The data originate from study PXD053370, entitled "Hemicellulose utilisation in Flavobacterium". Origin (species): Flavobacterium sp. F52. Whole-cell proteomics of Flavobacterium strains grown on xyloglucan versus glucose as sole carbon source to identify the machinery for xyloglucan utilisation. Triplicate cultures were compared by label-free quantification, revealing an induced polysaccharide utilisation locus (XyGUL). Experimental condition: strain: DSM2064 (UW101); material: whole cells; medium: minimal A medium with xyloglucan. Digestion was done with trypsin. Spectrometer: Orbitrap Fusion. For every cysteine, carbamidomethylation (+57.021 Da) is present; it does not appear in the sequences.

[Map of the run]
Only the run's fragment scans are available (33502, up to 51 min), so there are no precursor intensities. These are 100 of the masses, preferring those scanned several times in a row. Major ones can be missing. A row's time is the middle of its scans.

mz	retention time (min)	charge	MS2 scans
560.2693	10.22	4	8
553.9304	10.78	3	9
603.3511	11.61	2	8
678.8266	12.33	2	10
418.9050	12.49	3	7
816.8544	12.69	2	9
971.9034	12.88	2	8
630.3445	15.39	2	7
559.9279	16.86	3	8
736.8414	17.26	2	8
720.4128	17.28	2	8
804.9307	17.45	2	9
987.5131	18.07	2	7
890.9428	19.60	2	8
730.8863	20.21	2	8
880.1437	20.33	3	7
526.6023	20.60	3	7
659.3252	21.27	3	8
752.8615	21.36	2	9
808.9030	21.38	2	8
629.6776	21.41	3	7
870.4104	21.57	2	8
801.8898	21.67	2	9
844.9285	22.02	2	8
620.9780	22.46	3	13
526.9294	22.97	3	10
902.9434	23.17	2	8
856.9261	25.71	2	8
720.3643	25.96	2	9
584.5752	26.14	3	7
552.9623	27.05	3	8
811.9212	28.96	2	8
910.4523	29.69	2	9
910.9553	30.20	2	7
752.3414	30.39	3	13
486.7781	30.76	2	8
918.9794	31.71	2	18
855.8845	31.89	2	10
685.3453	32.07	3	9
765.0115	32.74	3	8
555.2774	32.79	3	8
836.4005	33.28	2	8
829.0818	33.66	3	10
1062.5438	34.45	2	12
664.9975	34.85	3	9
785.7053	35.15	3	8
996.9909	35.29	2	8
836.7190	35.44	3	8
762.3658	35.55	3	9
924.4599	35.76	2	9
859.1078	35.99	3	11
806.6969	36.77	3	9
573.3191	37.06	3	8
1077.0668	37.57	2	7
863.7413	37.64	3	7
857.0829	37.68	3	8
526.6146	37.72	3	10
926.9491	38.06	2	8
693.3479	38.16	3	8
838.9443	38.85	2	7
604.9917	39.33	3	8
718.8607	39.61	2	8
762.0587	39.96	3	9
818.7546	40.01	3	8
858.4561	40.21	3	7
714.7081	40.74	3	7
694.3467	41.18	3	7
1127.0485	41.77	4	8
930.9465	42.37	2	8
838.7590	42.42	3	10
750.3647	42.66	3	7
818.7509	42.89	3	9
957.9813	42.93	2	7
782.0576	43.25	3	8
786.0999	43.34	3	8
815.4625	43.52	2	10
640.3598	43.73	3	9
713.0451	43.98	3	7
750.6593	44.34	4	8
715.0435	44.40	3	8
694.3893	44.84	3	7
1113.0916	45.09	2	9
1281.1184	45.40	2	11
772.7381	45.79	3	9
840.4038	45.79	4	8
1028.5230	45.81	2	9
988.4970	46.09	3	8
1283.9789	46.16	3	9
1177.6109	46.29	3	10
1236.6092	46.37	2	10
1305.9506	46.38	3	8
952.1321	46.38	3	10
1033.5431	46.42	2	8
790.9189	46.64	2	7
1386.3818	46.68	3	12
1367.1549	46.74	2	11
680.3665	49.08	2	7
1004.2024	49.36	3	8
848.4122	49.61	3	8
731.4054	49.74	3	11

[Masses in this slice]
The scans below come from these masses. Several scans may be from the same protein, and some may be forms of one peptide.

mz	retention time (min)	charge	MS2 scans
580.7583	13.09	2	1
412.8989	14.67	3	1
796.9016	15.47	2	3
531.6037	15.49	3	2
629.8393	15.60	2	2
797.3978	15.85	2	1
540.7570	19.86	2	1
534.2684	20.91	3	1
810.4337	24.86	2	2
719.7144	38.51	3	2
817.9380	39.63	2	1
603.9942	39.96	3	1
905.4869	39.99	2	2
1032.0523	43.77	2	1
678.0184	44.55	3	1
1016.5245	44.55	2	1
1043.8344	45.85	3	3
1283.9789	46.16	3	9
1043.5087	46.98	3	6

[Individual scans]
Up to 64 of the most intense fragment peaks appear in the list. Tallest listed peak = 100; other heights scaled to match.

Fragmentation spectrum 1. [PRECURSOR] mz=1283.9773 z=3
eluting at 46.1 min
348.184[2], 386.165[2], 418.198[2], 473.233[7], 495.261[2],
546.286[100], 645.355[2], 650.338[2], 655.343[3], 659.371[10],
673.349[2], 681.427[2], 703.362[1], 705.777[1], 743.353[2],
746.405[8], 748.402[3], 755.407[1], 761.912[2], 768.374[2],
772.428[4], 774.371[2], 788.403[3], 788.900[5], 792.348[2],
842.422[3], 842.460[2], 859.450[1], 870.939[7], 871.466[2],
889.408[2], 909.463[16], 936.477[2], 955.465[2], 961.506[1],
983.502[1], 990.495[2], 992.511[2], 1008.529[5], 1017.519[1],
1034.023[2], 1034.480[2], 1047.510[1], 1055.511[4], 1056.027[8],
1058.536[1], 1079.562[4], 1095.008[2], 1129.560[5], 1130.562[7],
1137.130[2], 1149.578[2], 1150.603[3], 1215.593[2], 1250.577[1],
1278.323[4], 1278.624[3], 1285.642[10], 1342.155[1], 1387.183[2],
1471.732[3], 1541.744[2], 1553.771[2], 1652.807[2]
Explained peaks: nothing assigned
Peptide: no reliable match

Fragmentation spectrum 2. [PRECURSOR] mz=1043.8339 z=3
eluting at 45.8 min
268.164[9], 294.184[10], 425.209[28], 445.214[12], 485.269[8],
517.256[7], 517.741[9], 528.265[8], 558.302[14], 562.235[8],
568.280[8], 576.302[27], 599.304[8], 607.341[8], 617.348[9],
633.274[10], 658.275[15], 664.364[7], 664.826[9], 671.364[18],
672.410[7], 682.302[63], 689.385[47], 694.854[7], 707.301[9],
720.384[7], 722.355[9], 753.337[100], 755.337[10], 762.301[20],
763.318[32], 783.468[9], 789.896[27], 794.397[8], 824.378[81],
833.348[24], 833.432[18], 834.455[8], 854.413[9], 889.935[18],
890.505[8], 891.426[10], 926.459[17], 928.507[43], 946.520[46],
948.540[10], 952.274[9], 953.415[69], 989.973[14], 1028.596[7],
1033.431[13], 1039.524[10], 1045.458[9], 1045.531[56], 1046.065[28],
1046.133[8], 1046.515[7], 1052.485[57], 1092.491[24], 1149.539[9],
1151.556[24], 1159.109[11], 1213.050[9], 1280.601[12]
Explained peaks:
682.302,y6
753.337,y7 +A
824.378,y8 +A
953.415,y9 +E
1052.485,y10 +V
1151.556,y11 +V
1280.601,y12 +E
1092.491,y21^2+
576.302,b5
689.385,b6 +L
833.432,b8 +GS
946.520,b9 +I
517.741,y10-18^2+
928.507,b9-18
562.235,PFMGE internal
Peptide: YTPTLLGSIPFMGEAEAAEVVEAAN(deam)AAYDK
Certainty: 0.85
Not ruled out: n/a

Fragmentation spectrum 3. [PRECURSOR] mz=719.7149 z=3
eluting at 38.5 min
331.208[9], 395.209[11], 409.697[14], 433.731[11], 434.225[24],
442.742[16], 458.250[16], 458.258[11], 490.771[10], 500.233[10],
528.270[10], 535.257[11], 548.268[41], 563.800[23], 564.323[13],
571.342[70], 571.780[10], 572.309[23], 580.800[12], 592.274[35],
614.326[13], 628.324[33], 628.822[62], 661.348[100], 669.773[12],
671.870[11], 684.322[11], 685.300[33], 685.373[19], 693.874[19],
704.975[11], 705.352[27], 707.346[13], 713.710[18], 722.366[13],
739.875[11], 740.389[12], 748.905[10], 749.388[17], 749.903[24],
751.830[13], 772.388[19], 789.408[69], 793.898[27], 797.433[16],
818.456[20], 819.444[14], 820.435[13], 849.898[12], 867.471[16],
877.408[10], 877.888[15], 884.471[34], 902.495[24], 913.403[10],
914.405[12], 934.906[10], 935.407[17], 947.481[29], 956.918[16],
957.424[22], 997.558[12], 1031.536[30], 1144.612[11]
Explained peaks:
434.225,y4
548.268,y5 +N
661.348,y6 +L
789.408,y7 +Q
395.209,y7^2+
902.495,y8 +L
1031.536,y9 +E
580.800,y10^2+ +E
793.898,y14^2+
458.258,b4
571.342,b5 +L
797.433,b7 +PE
884.471,b8 +S
442.742,b8^2+
997.558,b9 +I
563.800,b10^2+ +E
628.324,b11^2+ +E
748.905,b13^2+ +LQ
772.388,y7-17
571.780,y10-18^2+
628.822,y11-17^2+
433.731,b8-18^2+
490.771,b9-17^2+
740.389,b13-17^2+
713.710,parent-18^3+
500.233,EELQ internal
685.300,PESIEE internal
Peptide: SKIELPESIEELQLNSAEK
Certainty: 0.99
Not ruled out: n/a
Protein: Histidine--tRNA ligase (hisS, A0AAC9D0Y0, Flavobacterium anhuiense)

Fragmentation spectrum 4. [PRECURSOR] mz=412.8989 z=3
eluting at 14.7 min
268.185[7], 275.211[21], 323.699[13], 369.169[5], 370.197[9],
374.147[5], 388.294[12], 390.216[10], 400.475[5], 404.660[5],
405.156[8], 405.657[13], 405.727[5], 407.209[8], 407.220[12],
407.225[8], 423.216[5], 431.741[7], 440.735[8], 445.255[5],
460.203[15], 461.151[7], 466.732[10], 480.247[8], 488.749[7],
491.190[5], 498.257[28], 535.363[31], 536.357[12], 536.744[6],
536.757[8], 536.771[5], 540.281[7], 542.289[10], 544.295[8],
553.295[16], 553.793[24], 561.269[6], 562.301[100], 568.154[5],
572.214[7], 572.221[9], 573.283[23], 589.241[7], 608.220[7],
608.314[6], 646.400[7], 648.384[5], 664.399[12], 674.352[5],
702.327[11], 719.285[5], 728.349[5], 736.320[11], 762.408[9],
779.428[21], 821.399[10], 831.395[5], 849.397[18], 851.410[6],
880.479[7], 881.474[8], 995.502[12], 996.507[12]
Explained peaks:
275.211,y2 +KK
388.294,y3 +I
535.363,y4 +F
268.185,y4^2+
664.399,y5 +E
779.428,y6 +D
390.216,y6^2+
880.479,y7 +T
440.735,y7^2+
995.502,y8 +D
498.257,y8^2+
562.301,y9^2+ +K
573.283,b5
702.327,b6 +E
849.397,b7 +F
646.400,y5-18
323.699,y5-18^2+
762.408,y6-17
431.741,y7-18^2+
553.295,y9-18^2+
553.793,y9-17^2+
831.395,b7-18
821.399,a7
407.225,parent-17^3+
460.203,KDTD internal
461.151,DTDE internal
996.507,y8 iso1
Peptide: IKDTDEFIKK
Certainty: 0.99
Not ruled out: n/a

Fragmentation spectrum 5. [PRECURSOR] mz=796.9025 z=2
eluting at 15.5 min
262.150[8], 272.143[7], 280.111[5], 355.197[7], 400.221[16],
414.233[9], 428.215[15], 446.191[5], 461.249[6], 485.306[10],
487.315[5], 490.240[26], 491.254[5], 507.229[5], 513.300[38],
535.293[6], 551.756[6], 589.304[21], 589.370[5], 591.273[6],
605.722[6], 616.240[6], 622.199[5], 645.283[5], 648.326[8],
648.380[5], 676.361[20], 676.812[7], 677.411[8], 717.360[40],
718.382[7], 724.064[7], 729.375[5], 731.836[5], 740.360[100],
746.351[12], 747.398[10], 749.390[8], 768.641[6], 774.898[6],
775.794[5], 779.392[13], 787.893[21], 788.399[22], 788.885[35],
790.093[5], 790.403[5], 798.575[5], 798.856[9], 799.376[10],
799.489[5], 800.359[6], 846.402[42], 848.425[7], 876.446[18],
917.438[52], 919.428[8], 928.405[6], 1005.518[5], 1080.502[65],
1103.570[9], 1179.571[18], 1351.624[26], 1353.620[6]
Explained peaks:
262.150,y2 +SR
589.304,y5 +VNN
717.360,y6 +Q
846.402,y7 +E
917.438,y8 +A
1080.502,y9 +Y
1179.571,y10 +V
1351.624,y12 +GD
740.360,y13^2+ +K
414.233,b4
513.300,b5 +V
676.361,b6 +Y
747.398,b7 +A
876.446,b8 +E
1103.570,b10 +QV
485.306,a5
787.893,parent-18^2+
428.215,AEQV internal
788.399,parent-18^2+ iso1
Peptide: IKGDVYAEQVNNSR
Certainty: 0.99
Not ruled out: n/a
Protein: Efflux transporter, RND family, MFP subunit (NU08_2589, A0A444VXL5, Flavobacterium anhuiense)

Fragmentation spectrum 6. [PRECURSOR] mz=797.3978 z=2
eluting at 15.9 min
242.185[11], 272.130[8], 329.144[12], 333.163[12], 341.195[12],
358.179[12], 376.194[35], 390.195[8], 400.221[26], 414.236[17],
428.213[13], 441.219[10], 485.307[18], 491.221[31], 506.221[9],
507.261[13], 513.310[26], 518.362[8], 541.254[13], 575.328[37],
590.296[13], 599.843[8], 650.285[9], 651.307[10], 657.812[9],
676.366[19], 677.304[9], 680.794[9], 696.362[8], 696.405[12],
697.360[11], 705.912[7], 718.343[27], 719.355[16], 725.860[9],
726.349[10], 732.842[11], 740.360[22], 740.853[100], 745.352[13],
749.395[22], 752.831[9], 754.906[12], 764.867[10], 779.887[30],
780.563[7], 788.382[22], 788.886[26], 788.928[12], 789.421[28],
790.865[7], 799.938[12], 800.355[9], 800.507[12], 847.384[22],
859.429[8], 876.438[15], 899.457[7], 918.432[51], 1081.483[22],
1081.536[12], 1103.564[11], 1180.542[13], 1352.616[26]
Compared with scan 5, the neutral mass is about 0.99 Da heavier. The peaks in common include that scan's b4, b5, b6, b8 and b10. Moved by the same mass: that scan's y5 to 590.296, y6 to 718.343, y7 to 847.384, y8 to 918.432, y9 to 1081.483.
Explained peaks:
376.194,y3 +NSR
491.221,y4 +N(deam)
590.296,y5 +V
718.343,y6 +Q
847.384,y7 +E
918.432,y8 +A
1081.483,y9 +Y
541.254,y9^2+
1180.542,y10 +V
1352.616,y12 +GD
740.853,y13^2+ +K
242.185,b2 +IK
414.236,b4 +GD
513.310,b5 +V
676.366,b6 +Y
876.438,b8 +AE
1103.564,b10 +QV
358.179,y3-18
859.429,b8-17
657.812,b12-18^2+
485.307,a5
788.382,parent-18^2+
788.886,parent-17^2+
329.144,AEQ internal
400.221,KGDV internal
428.213,AEQV internal
Peptide: IKGDVYAEQVN(deam)NSR
Certainty: 0.98
Not ruled out: n/a
Protein: Efflux transporter, RND family, MFP subunit (NU08_2589, A0A444VXL5, Flavobacterium anhuiense)

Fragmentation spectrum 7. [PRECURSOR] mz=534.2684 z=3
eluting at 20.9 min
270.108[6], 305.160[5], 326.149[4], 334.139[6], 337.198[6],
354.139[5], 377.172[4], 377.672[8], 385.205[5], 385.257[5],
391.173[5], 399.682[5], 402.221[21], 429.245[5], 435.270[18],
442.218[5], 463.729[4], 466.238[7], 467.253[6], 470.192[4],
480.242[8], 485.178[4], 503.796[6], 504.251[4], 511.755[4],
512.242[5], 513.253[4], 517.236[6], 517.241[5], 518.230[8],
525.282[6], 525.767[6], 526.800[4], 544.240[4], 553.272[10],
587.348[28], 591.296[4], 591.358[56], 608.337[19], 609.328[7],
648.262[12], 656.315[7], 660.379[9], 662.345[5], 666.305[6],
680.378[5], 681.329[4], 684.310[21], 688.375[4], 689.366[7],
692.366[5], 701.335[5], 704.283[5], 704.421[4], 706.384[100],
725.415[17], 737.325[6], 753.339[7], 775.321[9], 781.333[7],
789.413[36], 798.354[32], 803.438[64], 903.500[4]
Explained peaks:
435.270,y3 +IFR
591.358,y5 +GV
706.384,y6 +N(deam)
803.438,y7 +P
402.221,y7^2+
701.335,y12^2+
337.198,b3 +KAH
466.238,b4 +E
553.272,b5 +S
684.310,b6 +M
798.354,b7 +N
399.682,b7^2+
305.160,y2-17
689.366,y6-17
666.305,b6-18
781.333,b7-17
391.173,b7-17^2+
656.315,a6
270.108,PN(deam)G internal
354.139,HES internal
385.205,N(deam)GVI internal
485.178,HESM internal
Peptide: KAHESMNPN(deam)GVIFR
Certainty: 0.99
Not ruled out: n/a

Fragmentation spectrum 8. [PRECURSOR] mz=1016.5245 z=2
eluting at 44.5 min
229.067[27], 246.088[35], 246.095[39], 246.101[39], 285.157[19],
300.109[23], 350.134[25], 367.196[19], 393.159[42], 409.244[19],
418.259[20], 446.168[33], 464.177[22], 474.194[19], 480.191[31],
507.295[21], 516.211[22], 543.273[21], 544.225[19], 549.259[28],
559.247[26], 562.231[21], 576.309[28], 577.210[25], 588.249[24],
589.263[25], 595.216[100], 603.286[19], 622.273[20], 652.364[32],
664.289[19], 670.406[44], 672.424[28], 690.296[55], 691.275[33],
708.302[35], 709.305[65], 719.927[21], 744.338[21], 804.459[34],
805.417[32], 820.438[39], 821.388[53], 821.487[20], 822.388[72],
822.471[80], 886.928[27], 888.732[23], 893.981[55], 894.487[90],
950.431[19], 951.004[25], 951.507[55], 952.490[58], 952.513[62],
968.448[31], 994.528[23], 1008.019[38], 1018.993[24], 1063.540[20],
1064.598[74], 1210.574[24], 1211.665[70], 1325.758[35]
Explained peaks:
409.244,y3 +YVK
652.364,y5 +KD
822.471,y7 +GL
951.507,y8 +E
1064.598,y9 +I
1211.665,y10 +F
820.438,y14^2+
893.981,y15^2+ +F
951.004,y16^2+ +N
246.088,b2 +MN
393.159,b3 +F
480.191,b4 +S
595.216,b5 +D
708.302,b6 +I
821.388,b7 +L
968.448,b8 +F
1210.574,b10 +IE
804.459,y7-18
229.067,b2-17
577.210,b5-18
690.296,b6-18
691.275,b6-17
950.431,b8-18
1063.540,b9-18
1008.019,parent-17^2+
350.134,FSD internal
464.177,NFSD internal
894.487,y15^2+ iso1
952.513,y8 iso1
Peptide: MNFSDILFIEGLKDYVK
Certainty: 0.99
Not ruled out: n/a

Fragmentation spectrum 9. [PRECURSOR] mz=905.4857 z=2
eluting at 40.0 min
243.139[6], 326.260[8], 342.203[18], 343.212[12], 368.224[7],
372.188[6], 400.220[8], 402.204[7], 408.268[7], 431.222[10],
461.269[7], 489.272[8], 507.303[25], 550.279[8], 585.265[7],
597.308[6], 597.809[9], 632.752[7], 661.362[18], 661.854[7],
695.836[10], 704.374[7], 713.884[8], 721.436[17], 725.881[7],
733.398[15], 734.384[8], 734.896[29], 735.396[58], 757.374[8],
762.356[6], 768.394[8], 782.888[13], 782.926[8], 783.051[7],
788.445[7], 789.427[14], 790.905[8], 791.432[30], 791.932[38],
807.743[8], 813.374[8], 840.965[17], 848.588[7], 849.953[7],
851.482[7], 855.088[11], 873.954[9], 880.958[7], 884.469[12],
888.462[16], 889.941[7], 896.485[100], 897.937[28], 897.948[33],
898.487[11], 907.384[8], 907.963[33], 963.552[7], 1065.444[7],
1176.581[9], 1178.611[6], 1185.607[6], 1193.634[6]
Explained peaks:
507.303,y4
721.436,y6 +TI
963.552,y8 +LE
1193.634,y10 +DD
597.308,y10^2+
661.362,y11^2+ +K
734.896,y12^2+ +F
791.432,y13^2+ +I
840.965,y14^2+ +V
342.203,b3 +EVI
489.272,b4 +F
725.881,b12^2+
343.212,y3-17
1176.581,y10-17
782.926,y13-17^2+
896.485,parent-18^2+
791.932,y13^2+ iso1
Peptide: EVIFKDDLETIFGKR
Certainty: 0.99
Not ruled out: n/a

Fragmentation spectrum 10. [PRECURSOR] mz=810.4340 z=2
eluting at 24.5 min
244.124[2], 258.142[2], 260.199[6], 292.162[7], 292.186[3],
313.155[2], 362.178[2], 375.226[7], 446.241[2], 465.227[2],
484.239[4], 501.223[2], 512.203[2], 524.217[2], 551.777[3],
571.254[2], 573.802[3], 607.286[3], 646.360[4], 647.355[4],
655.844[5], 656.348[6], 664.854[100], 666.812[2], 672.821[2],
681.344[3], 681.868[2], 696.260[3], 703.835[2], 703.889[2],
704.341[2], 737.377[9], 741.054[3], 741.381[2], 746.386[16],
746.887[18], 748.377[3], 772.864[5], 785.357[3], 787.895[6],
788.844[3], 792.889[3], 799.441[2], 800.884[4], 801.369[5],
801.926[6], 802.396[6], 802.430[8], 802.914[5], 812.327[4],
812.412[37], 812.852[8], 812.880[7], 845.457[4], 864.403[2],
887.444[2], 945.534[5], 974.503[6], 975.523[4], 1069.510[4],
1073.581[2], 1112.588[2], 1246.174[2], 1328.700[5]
Explained peaks:
260.199,y2 +IK
375.226,y3 +D
845.457,y8
974.503,y9 +E
1073.581,y10 +V
1328.700,y13 +PGT
664.854,y13^2+
746.386,y14^2+ +Y
292.162,b2 +KY
446.241,b4 +PG
646.360,b6 +TV
573.802,b11^2+
737.377,b14^2+ +VDI
655.844,y13-18^2+
656.348,y13-17^2+
801.926,parent-17^2+
258.142,GTV internal
484.239,PGTVE internal
746.887,y14^2+ iso1
802.430,parent-17^2+ iso1
Peptide: KYPGTVEGTVNVDIK
Certainty: 0.99
Not ruled out: n/a
Protein: Efflux transporter, RND family, MFP subunit (NU08_2589, A0A444VXL5, Flavobacterium anhuiense)

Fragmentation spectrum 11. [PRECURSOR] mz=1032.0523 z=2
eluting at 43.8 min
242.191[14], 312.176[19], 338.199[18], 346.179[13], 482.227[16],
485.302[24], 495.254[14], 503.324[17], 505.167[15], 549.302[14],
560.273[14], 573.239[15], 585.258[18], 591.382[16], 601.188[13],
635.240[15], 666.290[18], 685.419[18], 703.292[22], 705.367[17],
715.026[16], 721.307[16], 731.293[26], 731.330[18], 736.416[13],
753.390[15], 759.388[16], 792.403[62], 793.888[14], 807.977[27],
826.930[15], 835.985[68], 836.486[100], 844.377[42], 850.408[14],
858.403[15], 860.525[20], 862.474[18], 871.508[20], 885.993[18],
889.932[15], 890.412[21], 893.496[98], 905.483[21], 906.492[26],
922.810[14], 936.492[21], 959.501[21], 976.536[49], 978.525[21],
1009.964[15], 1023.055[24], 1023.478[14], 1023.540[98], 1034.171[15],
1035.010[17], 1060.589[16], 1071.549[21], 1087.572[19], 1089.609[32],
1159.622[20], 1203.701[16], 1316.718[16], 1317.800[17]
Explained peaks:
503.324,y4
705.367,y6 +SD
792.403,y7 +S
905.483,y8 +I
976.536,y9 +A
1089.609,y10 +L
835.985,y16^2+
893.496,y17^2+ +N(deam)
635.240,b6
1087.572,b10
485.302,y4-18
959.501,y9-17
731.293,b7-17
844.377,b8-17
1023.055,parent-18^2+
1023.540,parent-17^2+
836.486,y16^2+ iso1
Peptide: YNN(deam)GANLLLLAISSDKDLK
Certainty: 0.95
Not ruled out: n/a

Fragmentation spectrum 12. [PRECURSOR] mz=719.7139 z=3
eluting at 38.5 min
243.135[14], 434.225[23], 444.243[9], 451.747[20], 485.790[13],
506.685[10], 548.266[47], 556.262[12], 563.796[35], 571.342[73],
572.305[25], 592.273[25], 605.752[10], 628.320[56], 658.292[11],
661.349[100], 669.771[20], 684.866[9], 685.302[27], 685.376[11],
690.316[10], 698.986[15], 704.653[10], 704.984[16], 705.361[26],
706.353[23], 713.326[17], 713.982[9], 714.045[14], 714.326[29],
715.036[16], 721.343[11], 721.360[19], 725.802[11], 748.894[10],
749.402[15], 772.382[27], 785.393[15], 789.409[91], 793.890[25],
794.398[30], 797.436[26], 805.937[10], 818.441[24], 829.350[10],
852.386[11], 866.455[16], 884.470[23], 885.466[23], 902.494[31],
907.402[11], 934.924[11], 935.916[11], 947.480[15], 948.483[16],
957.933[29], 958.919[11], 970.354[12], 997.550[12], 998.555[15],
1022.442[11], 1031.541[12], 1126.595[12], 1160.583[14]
The same precursor as scan 3 and at about the same time. Shared peaks include scan 3's b13^2+, y4, y5, y6, y7, y8, y9 and y14^2+.
Explained peaks:
434.225,y4
548.266,y5 +N
661.349,y6 +L
789.409,y7 +Q
902.494,y8 +L
451.747,y8^2+
1031.541,y9 +E
1160.583,y10 +E
793.890,y14^2+
571.342,b5
797.436,b7 +PE
884.470,b8 +S
997.550,b9 +I
1126.595,b10 +E
563.796,b10^2+
628.320,b11^2+ +E
684.866,b12^2+ +L
748.894,b13^2+ +Q
772.382,y7-17
885.466,y8-17
785.393,y14-17^2+
866.455,b8-18
714.045,parent-17^3+
243.135,IE internal
556.262,PESIE internal
685.302,PESIEE internal
749.402,b13^2+ iso1
794.398,y14^2+ iso1
Peptide: SKIELPESIEELQLNSAEK
Certainty: 0.99
Not ruled out: n/a
Protein: Histidine--tRNA ligase (hisS, A0AAC9D0Y0, Flavobacterium anhuiense)

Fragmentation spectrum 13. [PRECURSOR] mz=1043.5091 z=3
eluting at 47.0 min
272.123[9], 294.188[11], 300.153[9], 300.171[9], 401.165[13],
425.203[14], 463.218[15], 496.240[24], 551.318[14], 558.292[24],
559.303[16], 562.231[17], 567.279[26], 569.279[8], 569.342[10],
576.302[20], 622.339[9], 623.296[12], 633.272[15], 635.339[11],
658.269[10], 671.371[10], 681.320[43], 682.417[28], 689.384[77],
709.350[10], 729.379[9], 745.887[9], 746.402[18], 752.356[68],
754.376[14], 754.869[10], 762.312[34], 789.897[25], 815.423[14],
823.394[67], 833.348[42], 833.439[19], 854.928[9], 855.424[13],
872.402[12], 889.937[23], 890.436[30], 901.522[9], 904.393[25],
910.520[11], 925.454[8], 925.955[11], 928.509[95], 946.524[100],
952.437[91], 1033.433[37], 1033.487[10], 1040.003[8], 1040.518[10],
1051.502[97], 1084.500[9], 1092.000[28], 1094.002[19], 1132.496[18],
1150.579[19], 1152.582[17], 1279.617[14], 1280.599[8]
Compared with scan 2, the neutral mass is about 0.97 Da lighter. Shared peaks include scan 2's b5, b6, b8 and b9. Moved by the same mass: scan 2's y6 to 681.320, y7 to 752.356, y8 to 823.394, y9 to 952.437, y10 to 1051.502.
Explained peaks:
425.203,y3 +YDK
496.240,y4 +A
567.279,y5 +A
681.320,y6 +N
752.356,y7 +A
823.394,y8 +A
952.437,y9 +E
1051.502,y10 +V
1150.579,y11 +V
1279.617,y12 +E
1092.000,y21^2+
463.218,b4
576.302,b5 +L
689.384,b6 +L
746.402,b7 +G
833.439,b8 +S
946.524,b9 +I
1033.487,y10-18
558.292,b5-18
671.371,b6-18
815.423,b8-18
928.509,b9-18
272.123,AEA internal
300.153,TPT internal
401.165,EAEA internal
562.231,PFMGE internal
633.272,PFMGEA internal
Peptide: YTPTLLGSIPFMGEAEAAEVVEAANAAYDK
Certainty: 0.99
Not ruled out: n/a

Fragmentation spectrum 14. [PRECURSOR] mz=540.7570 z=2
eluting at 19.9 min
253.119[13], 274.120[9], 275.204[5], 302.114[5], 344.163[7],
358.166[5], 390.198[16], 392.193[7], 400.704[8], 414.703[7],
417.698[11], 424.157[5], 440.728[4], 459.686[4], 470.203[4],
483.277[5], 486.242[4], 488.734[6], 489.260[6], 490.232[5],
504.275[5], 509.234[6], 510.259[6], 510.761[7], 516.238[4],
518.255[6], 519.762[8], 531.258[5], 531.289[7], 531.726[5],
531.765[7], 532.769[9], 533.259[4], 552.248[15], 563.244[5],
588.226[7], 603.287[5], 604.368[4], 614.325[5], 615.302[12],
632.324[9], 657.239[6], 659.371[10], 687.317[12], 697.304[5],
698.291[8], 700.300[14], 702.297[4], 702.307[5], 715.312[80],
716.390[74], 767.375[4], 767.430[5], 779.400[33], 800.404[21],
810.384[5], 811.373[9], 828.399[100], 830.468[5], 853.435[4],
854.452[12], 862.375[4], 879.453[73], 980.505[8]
Explained peaks:
253.119,y2 +FS
552.248,b5
715.312,b6 +Y
358.166,b6^2+
828.399,b7 +I
414.703,b7^2+
697.304,b6-18
698.291,b6-17
810.384,b7-18
811.373,b7-17
687.317,a6
800.404,a7
424.157,HGND internal
Peptide: KHGNDYIFS
Certainty: 0.85
Not ruled out: n/a

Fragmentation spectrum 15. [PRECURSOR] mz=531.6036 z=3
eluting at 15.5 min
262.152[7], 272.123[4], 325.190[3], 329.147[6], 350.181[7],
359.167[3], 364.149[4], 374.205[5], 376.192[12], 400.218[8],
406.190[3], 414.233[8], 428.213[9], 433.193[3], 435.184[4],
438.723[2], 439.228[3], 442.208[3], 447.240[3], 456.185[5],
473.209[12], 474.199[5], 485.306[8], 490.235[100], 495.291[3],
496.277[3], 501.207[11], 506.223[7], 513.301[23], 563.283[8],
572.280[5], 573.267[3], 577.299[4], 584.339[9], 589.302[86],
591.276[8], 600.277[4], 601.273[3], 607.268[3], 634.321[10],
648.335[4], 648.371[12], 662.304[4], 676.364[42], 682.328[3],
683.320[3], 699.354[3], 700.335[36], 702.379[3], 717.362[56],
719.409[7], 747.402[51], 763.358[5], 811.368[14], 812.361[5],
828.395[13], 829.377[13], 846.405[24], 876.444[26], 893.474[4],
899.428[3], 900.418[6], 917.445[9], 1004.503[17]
Same neutral mass as scan 5, at another charge and at about the same time. The peaks in common include that scan's b6, b7, b8, y2, y5, y6, y7 and y8.
Explained peaks:
262.152,y2 +SR
376.192,y3 +N
490.235,y4 +N
589.302,y5 +V
717.362,y6 +Q
846.405,y7 +E
917.445,y8 +A
414.233,b4
513.301,b5 +V
676.364,b6 +Y
747.402,b7 +A
374.205,b7^2+
876.444,b8 +E
438.723,b8^2+
1004.503,b9 +Q
359.167,y3-17
473.209,y4-17
572.280,y5-17
699.354,y6-18
700.335,y6-17
350.181,y6-18^2+
828.395,y7-18
829.377,y7-17
899.428,y8-18
900.418,y8-17
495.291,b5-18
496.277,b5-17
485.306,a5
648.371,a6
719.409,a7
272.123,GDV internal
329.147,AEQ internal
364.149,YAE internal
400.218,KGDV internal
428.213,AEQV internal
435.184,GDVY internal
Peptide: IKGDVYAEQVNNSR
Certainty: 0.99
Not ruled out: n/a
Protein: Efflux transporter, RND family, MFP subunit (NU08_2589, A0A444VXL5, Flavobacterium anhuiense)

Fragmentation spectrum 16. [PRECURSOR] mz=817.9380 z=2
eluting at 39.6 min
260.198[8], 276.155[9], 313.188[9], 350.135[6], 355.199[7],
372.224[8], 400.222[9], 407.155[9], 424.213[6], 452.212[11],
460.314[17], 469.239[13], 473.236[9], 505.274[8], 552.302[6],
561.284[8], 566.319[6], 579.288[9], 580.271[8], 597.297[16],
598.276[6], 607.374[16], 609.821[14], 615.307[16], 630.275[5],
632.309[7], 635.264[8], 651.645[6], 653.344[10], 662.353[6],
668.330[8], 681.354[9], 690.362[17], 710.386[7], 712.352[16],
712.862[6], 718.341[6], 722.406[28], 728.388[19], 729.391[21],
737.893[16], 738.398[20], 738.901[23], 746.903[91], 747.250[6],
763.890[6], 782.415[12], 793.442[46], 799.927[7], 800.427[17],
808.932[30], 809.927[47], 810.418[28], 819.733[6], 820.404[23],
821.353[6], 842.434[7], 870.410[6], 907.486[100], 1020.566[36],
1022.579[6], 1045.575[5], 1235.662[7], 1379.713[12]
Explained peaks:
260.198,y2 +IK
460.314,y4 +SL
607.374,y5 +F
722.406,y6 +D
793.442,y7 +A
907.486,y8 +N
1020.566,y9 +L
1235.662,y11 +SQ
1379.713,y13 +GS
690.362,y13^2+
746.903,y14^2+ +L
782.415,y15^2+ +A
313.188,b4
400.222,b5 +S
615.307,b7 +SQ
728.388,b8 +L
842.434,b9 +N
609.821,y11-17^2+
653.344,y12-17^2+
681.354,y13-18^2+
737.893,y14-18^2+
738.398,y14-17^2+
469.239,b6-18
597.297,b7-18
598.276,b7-17
710.386,b8-18
372.224,a5
808.932,parent-18^2+
350.135,DFS internal
738.901,y14-17^2+ iso1
Peptide: AALGSSQLNADFSLIK
Certainty: 0.99
Not ruled out: n/a
Protein: Efflux transporter, RND family, MFP subunit (NU08_2589, A0A444VXL5, Flavobacterium anhuiense)

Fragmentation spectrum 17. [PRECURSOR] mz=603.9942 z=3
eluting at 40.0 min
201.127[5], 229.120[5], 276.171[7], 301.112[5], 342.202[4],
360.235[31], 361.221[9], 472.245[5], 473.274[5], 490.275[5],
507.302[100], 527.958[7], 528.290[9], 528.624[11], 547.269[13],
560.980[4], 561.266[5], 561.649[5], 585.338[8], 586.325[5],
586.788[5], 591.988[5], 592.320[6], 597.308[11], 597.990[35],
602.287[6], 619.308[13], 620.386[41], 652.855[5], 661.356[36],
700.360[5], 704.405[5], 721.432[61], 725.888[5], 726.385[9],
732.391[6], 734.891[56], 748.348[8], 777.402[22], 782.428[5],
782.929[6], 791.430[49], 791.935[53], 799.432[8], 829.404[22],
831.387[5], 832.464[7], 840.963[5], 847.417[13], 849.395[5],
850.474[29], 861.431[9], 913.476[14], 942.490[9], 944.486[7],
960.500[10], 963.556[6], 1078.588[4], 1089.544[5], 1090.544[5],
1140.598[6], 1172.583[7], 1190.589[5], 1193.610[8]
Same neutral mass as scan 9, in a different charge state and at about the same time. Recurring here: that scan's y6, y8, y10, y10^2+, y11^2+, y12^2+, y13^2+ and y14^2+.
Explained peaks:
360.235,y3 +GKR
507.302,y4 +F
620.386,y5 +I
721.432,y6 +T
361.221,y6^2+
850.474,y7 +E
963.556,y8 +L
1078.588,y9 +D
1193.610,y10 +D
597.308,y10^2+
661.356,y11^2+ +K
734.891,y12^2+ +F
791.430,y13^2+ +I
527.958,y13^3+
840.963,y14^2+ +V
560.980,y14^3+
229.120,b2 +EV
342.202,b3 +I
732.391,b6 +FKD
847.417,b7 +D
960.500,b8 +L
1089.544,b9 +E
1190.589,b10 +T
490.275,y4-17
704.405,y6-17
832.464,y7-18
473.274,y8-18^2+
726.385,y12-17^2+
782.428,y13-18^2+
829.404,b7-18
942.490,b8-18
472.245,b8-17^2+
1172.583,b10-18
586.788,b10-18^2+
597.990,parent-18^3+
276.171,FK internal
528.290,y13^3+ iso1
528.624,y13^3+ iso2
782.929,y13-18^2+ iso1
791.935,y13^2+ iso1
1090.544,b9 iso1
Peptide: EVIFKDDLETIFGKR
Certainty: 0.99
Not ruled out: n/a
Looks chimeric with: FLNNALNLNVDFYKK (3+), giving y4 585.338, y5 700.360, y6 799.432, y7 913.476, y9 1140.598

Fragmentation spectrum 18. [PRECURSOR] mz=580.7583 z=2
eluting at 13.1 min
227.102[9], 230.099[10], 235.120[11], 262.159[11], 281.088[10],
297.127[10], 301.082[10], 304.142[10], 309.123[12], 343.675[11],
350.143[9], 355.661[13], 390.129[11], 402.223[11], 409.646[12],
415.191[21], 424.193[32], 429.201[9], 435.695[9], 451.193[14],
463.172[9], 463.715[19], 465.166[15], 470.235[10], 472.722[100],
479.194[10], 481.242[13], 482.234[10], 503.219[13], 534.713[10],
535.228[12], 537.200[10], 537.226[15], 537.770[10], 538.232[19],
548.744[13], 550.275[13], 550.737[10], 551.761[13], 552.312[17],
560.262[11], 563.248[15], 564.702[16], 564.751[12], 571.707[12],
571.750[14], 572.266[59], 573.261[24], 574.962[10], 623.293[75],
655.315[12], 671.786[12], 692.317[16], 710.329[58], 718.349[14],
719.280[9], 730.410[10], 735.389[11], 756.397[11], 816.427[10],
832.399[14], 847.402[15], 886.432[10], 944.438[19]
Explained peaks:
623.293,y5
710.329,y6 +S
847.402,y7 +H
424.193,y7^2+
944.438,y8 +P
472.722,y8^2+
451.193,b4
538.232,b5 +S
692.317,y6-18
415.191,y7-18^2+
463.715,y8-18^2+
571.750,parent-18^2+
350.143,DPH internal
Peptide: TDPHSPGMYR
Certainty: 0.90
Not ruled out: n/a
Protein: M13 family metallopeptidase PepO (pepO, H9TN84, Flavobacterium columnare)

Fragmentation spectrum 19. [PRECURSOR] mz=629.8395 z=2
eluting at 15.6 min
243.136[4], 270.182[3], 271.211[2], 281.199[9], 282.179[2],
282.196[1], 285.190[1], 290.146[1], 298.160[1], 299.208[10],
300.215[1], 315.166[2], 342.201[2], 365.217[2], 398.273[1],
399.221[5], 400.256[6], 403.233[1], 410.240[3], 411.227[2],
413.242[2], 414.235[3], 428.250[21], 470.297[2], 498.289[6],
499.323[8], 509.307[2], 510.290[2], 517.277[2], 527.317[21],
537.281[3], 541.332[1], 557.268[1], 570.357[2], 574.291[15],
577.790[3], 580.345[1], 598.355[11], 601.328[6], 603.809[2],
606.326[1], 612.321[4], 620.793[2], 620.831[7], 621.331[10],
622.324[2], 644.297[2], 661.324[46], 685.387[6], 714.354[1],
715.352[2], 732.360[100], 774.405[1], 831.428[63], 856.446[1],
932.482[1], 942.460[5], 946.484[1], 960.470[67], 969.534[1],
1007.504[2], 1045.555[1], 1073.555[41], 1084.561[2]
Explained peaks:
290.146,y2 +DR
403.233,y3 +I
517.277,y4 +N
574.291,y5 +G
661.324,y6 +S
732.360,y7 +A
831.428,y8 +V
960.470,y9 +E
1073.555,y10 +L
537.281,y10^2+
601.328,y11^2+ +K
299.208,b3 +GKL
428.250,b4 +E
527.317,b5 +V
598.355,b6 +A
685.387,b7 +S
856.446,b9 +GN
969.534,b10 +I
1084.561,b11 +D
557.268,y5-17
644.297,y6-17
714.354,y7-18
942.460,y9-18
281.199,b3-18
282.179,b3-17
410.240,b4-18
411.227,b4-17
509.307,b5-18
510.290,b5-17
580.345,b6-18
271.211,a3
400.256,a4
499.323,a5
570.357,a6
620.831,parent-18^2+
621.331,parent-17^2+
315.166,VASG internal
342.201,LEV internal
470.297,KLEV internal
Peptide: GKLEVASGNIDR
Certainty: 0.99
Not ruled out: n/a
Protein: Efflux transporter, RND family, MFP subunit (NU08_2589, A0A444VXL5, Flavobacterium anhuiense)

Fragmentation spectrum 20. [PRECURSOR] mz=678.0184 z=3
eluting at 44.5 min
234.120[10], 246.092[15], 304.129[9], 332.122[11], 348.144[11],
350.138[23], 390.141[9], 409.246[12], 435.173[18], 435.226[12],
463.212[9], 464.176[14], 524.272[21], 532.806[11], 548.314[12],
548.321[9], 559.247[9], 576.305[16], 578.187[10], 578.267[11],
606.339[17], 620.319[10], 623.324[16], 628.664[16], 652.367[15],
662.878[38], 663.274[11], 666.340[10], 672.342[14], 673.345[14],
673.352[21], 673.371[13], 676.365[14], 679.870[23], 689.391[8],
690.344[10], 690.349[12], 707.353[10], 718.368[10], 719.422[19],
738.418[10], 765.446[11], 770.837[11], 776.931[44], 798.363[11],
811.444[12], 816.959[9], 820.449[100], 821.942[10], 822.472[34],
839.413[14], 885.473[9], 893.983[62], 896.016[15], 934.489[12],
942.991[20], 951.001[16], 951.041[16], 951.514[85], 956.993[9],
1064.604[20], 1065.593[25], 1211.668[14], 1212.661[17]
The same neutral mass as scan 8, in a different charge state and at about the same time. Recurring here: scan 8's y5, y7, y8, y9, y10, y14^2+, y15^2+ and y16^2+.
Explained peaks:
409.246,y3 +YVK
524.272,y4 +D
652.367,y5 +K
765.446,y6 +L
822.472,y7 +G
951.514,y8 +E
1064.604,y9 +I
532.806,y9^2+
1211.668,y10 +F
606.339,y10^2+
662.878,y11^2+ +L
719.422,y12^2+ +I
776.931,y13^2+ +D
820.449,y14^2+ +S
893.983,y15^2+ +F
951.001,y16^2+ +N
246.092,b2 +MN
934.489,y8-17
811.444,y14-18^2+
885.473,y15-17^2+
578.187,b5-17
672.342,parent-17^3+
332.122,FSD-18 internal
350.138,FSD internal
464.176,NFSD internal
1212.661,y10 iso1
Peptide: MNFSDILFIEGLKDYVK
Certainty: 0.99
Not ruled out: n/a

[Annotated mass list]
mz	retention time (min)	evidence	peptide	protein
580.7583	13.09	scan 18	TDPHSPGMYR	pepO
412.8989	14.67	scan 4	IKDTDEFIKK	-
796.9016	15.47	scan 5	IKGDVYAEQVNNSR	Efflux transporter, RND family, MFP subunit (A0A444VXL5)
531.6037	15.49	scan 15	IKGDVYAEQVNNSR	Efflux transporter, RND family, MFP subunit (A0A444VXL5)
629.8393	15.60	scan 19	GKLEVASGNIDR	Efflux transporter, RND family, MFP subunit (A0A444VXL5)
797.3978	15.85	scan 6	IKGDVYAEQVN(deam)NSR	Efflux transporter, RND family, MFP subunit (A0A444VXL5)
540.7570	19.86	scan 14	KHGNDYIFS	-
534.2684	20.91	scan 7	KAHESMNPN(deam)GVIFR	-
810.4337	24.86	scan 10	KYPGTVEGTVNVDIK	Efflux transporter, RND family, MFP subunit (A0A444VXL5)
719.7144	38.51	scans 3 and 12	SKIELPESIEELQLNSAEK	hisS
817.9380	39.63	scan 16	AALGSSQLNADFSLIK	Efflux transporter, RND family, MFP subunit (A0A444VXL5)
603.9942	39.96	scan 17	EVIFKDDLETIFGKR	-
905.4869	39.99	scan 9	EVIFKDDLETIFGKR	-
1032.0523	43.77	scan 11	YNN(deam)GANLLLLAISSDKDLK	-
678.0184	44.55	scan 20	MNFSDILFIEGLKDYVK	-
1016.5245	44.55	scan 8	MNFSDILFIEGLKDYVK	-
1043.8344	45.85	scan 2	YTPTLLGSIPFMGEAEAAEVVEAAN(deam)AAYDK	-
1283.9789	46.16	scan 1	unassigned	-
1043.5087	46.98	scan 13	YTPTLLGSIPFMGEAEAAEVVEAANAAYDK	-

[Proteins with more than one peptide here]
- Scans 5, 6, 10, 15, 16 and 19: 4 peptides of Efflux transporter, RND family, MFP subunit (NU08_2589, A0A444VXL5, Flavobacterium anhuiense). These scans cover residues 148-162, 189-202, 255-270 and 343-354 of its 468 residues.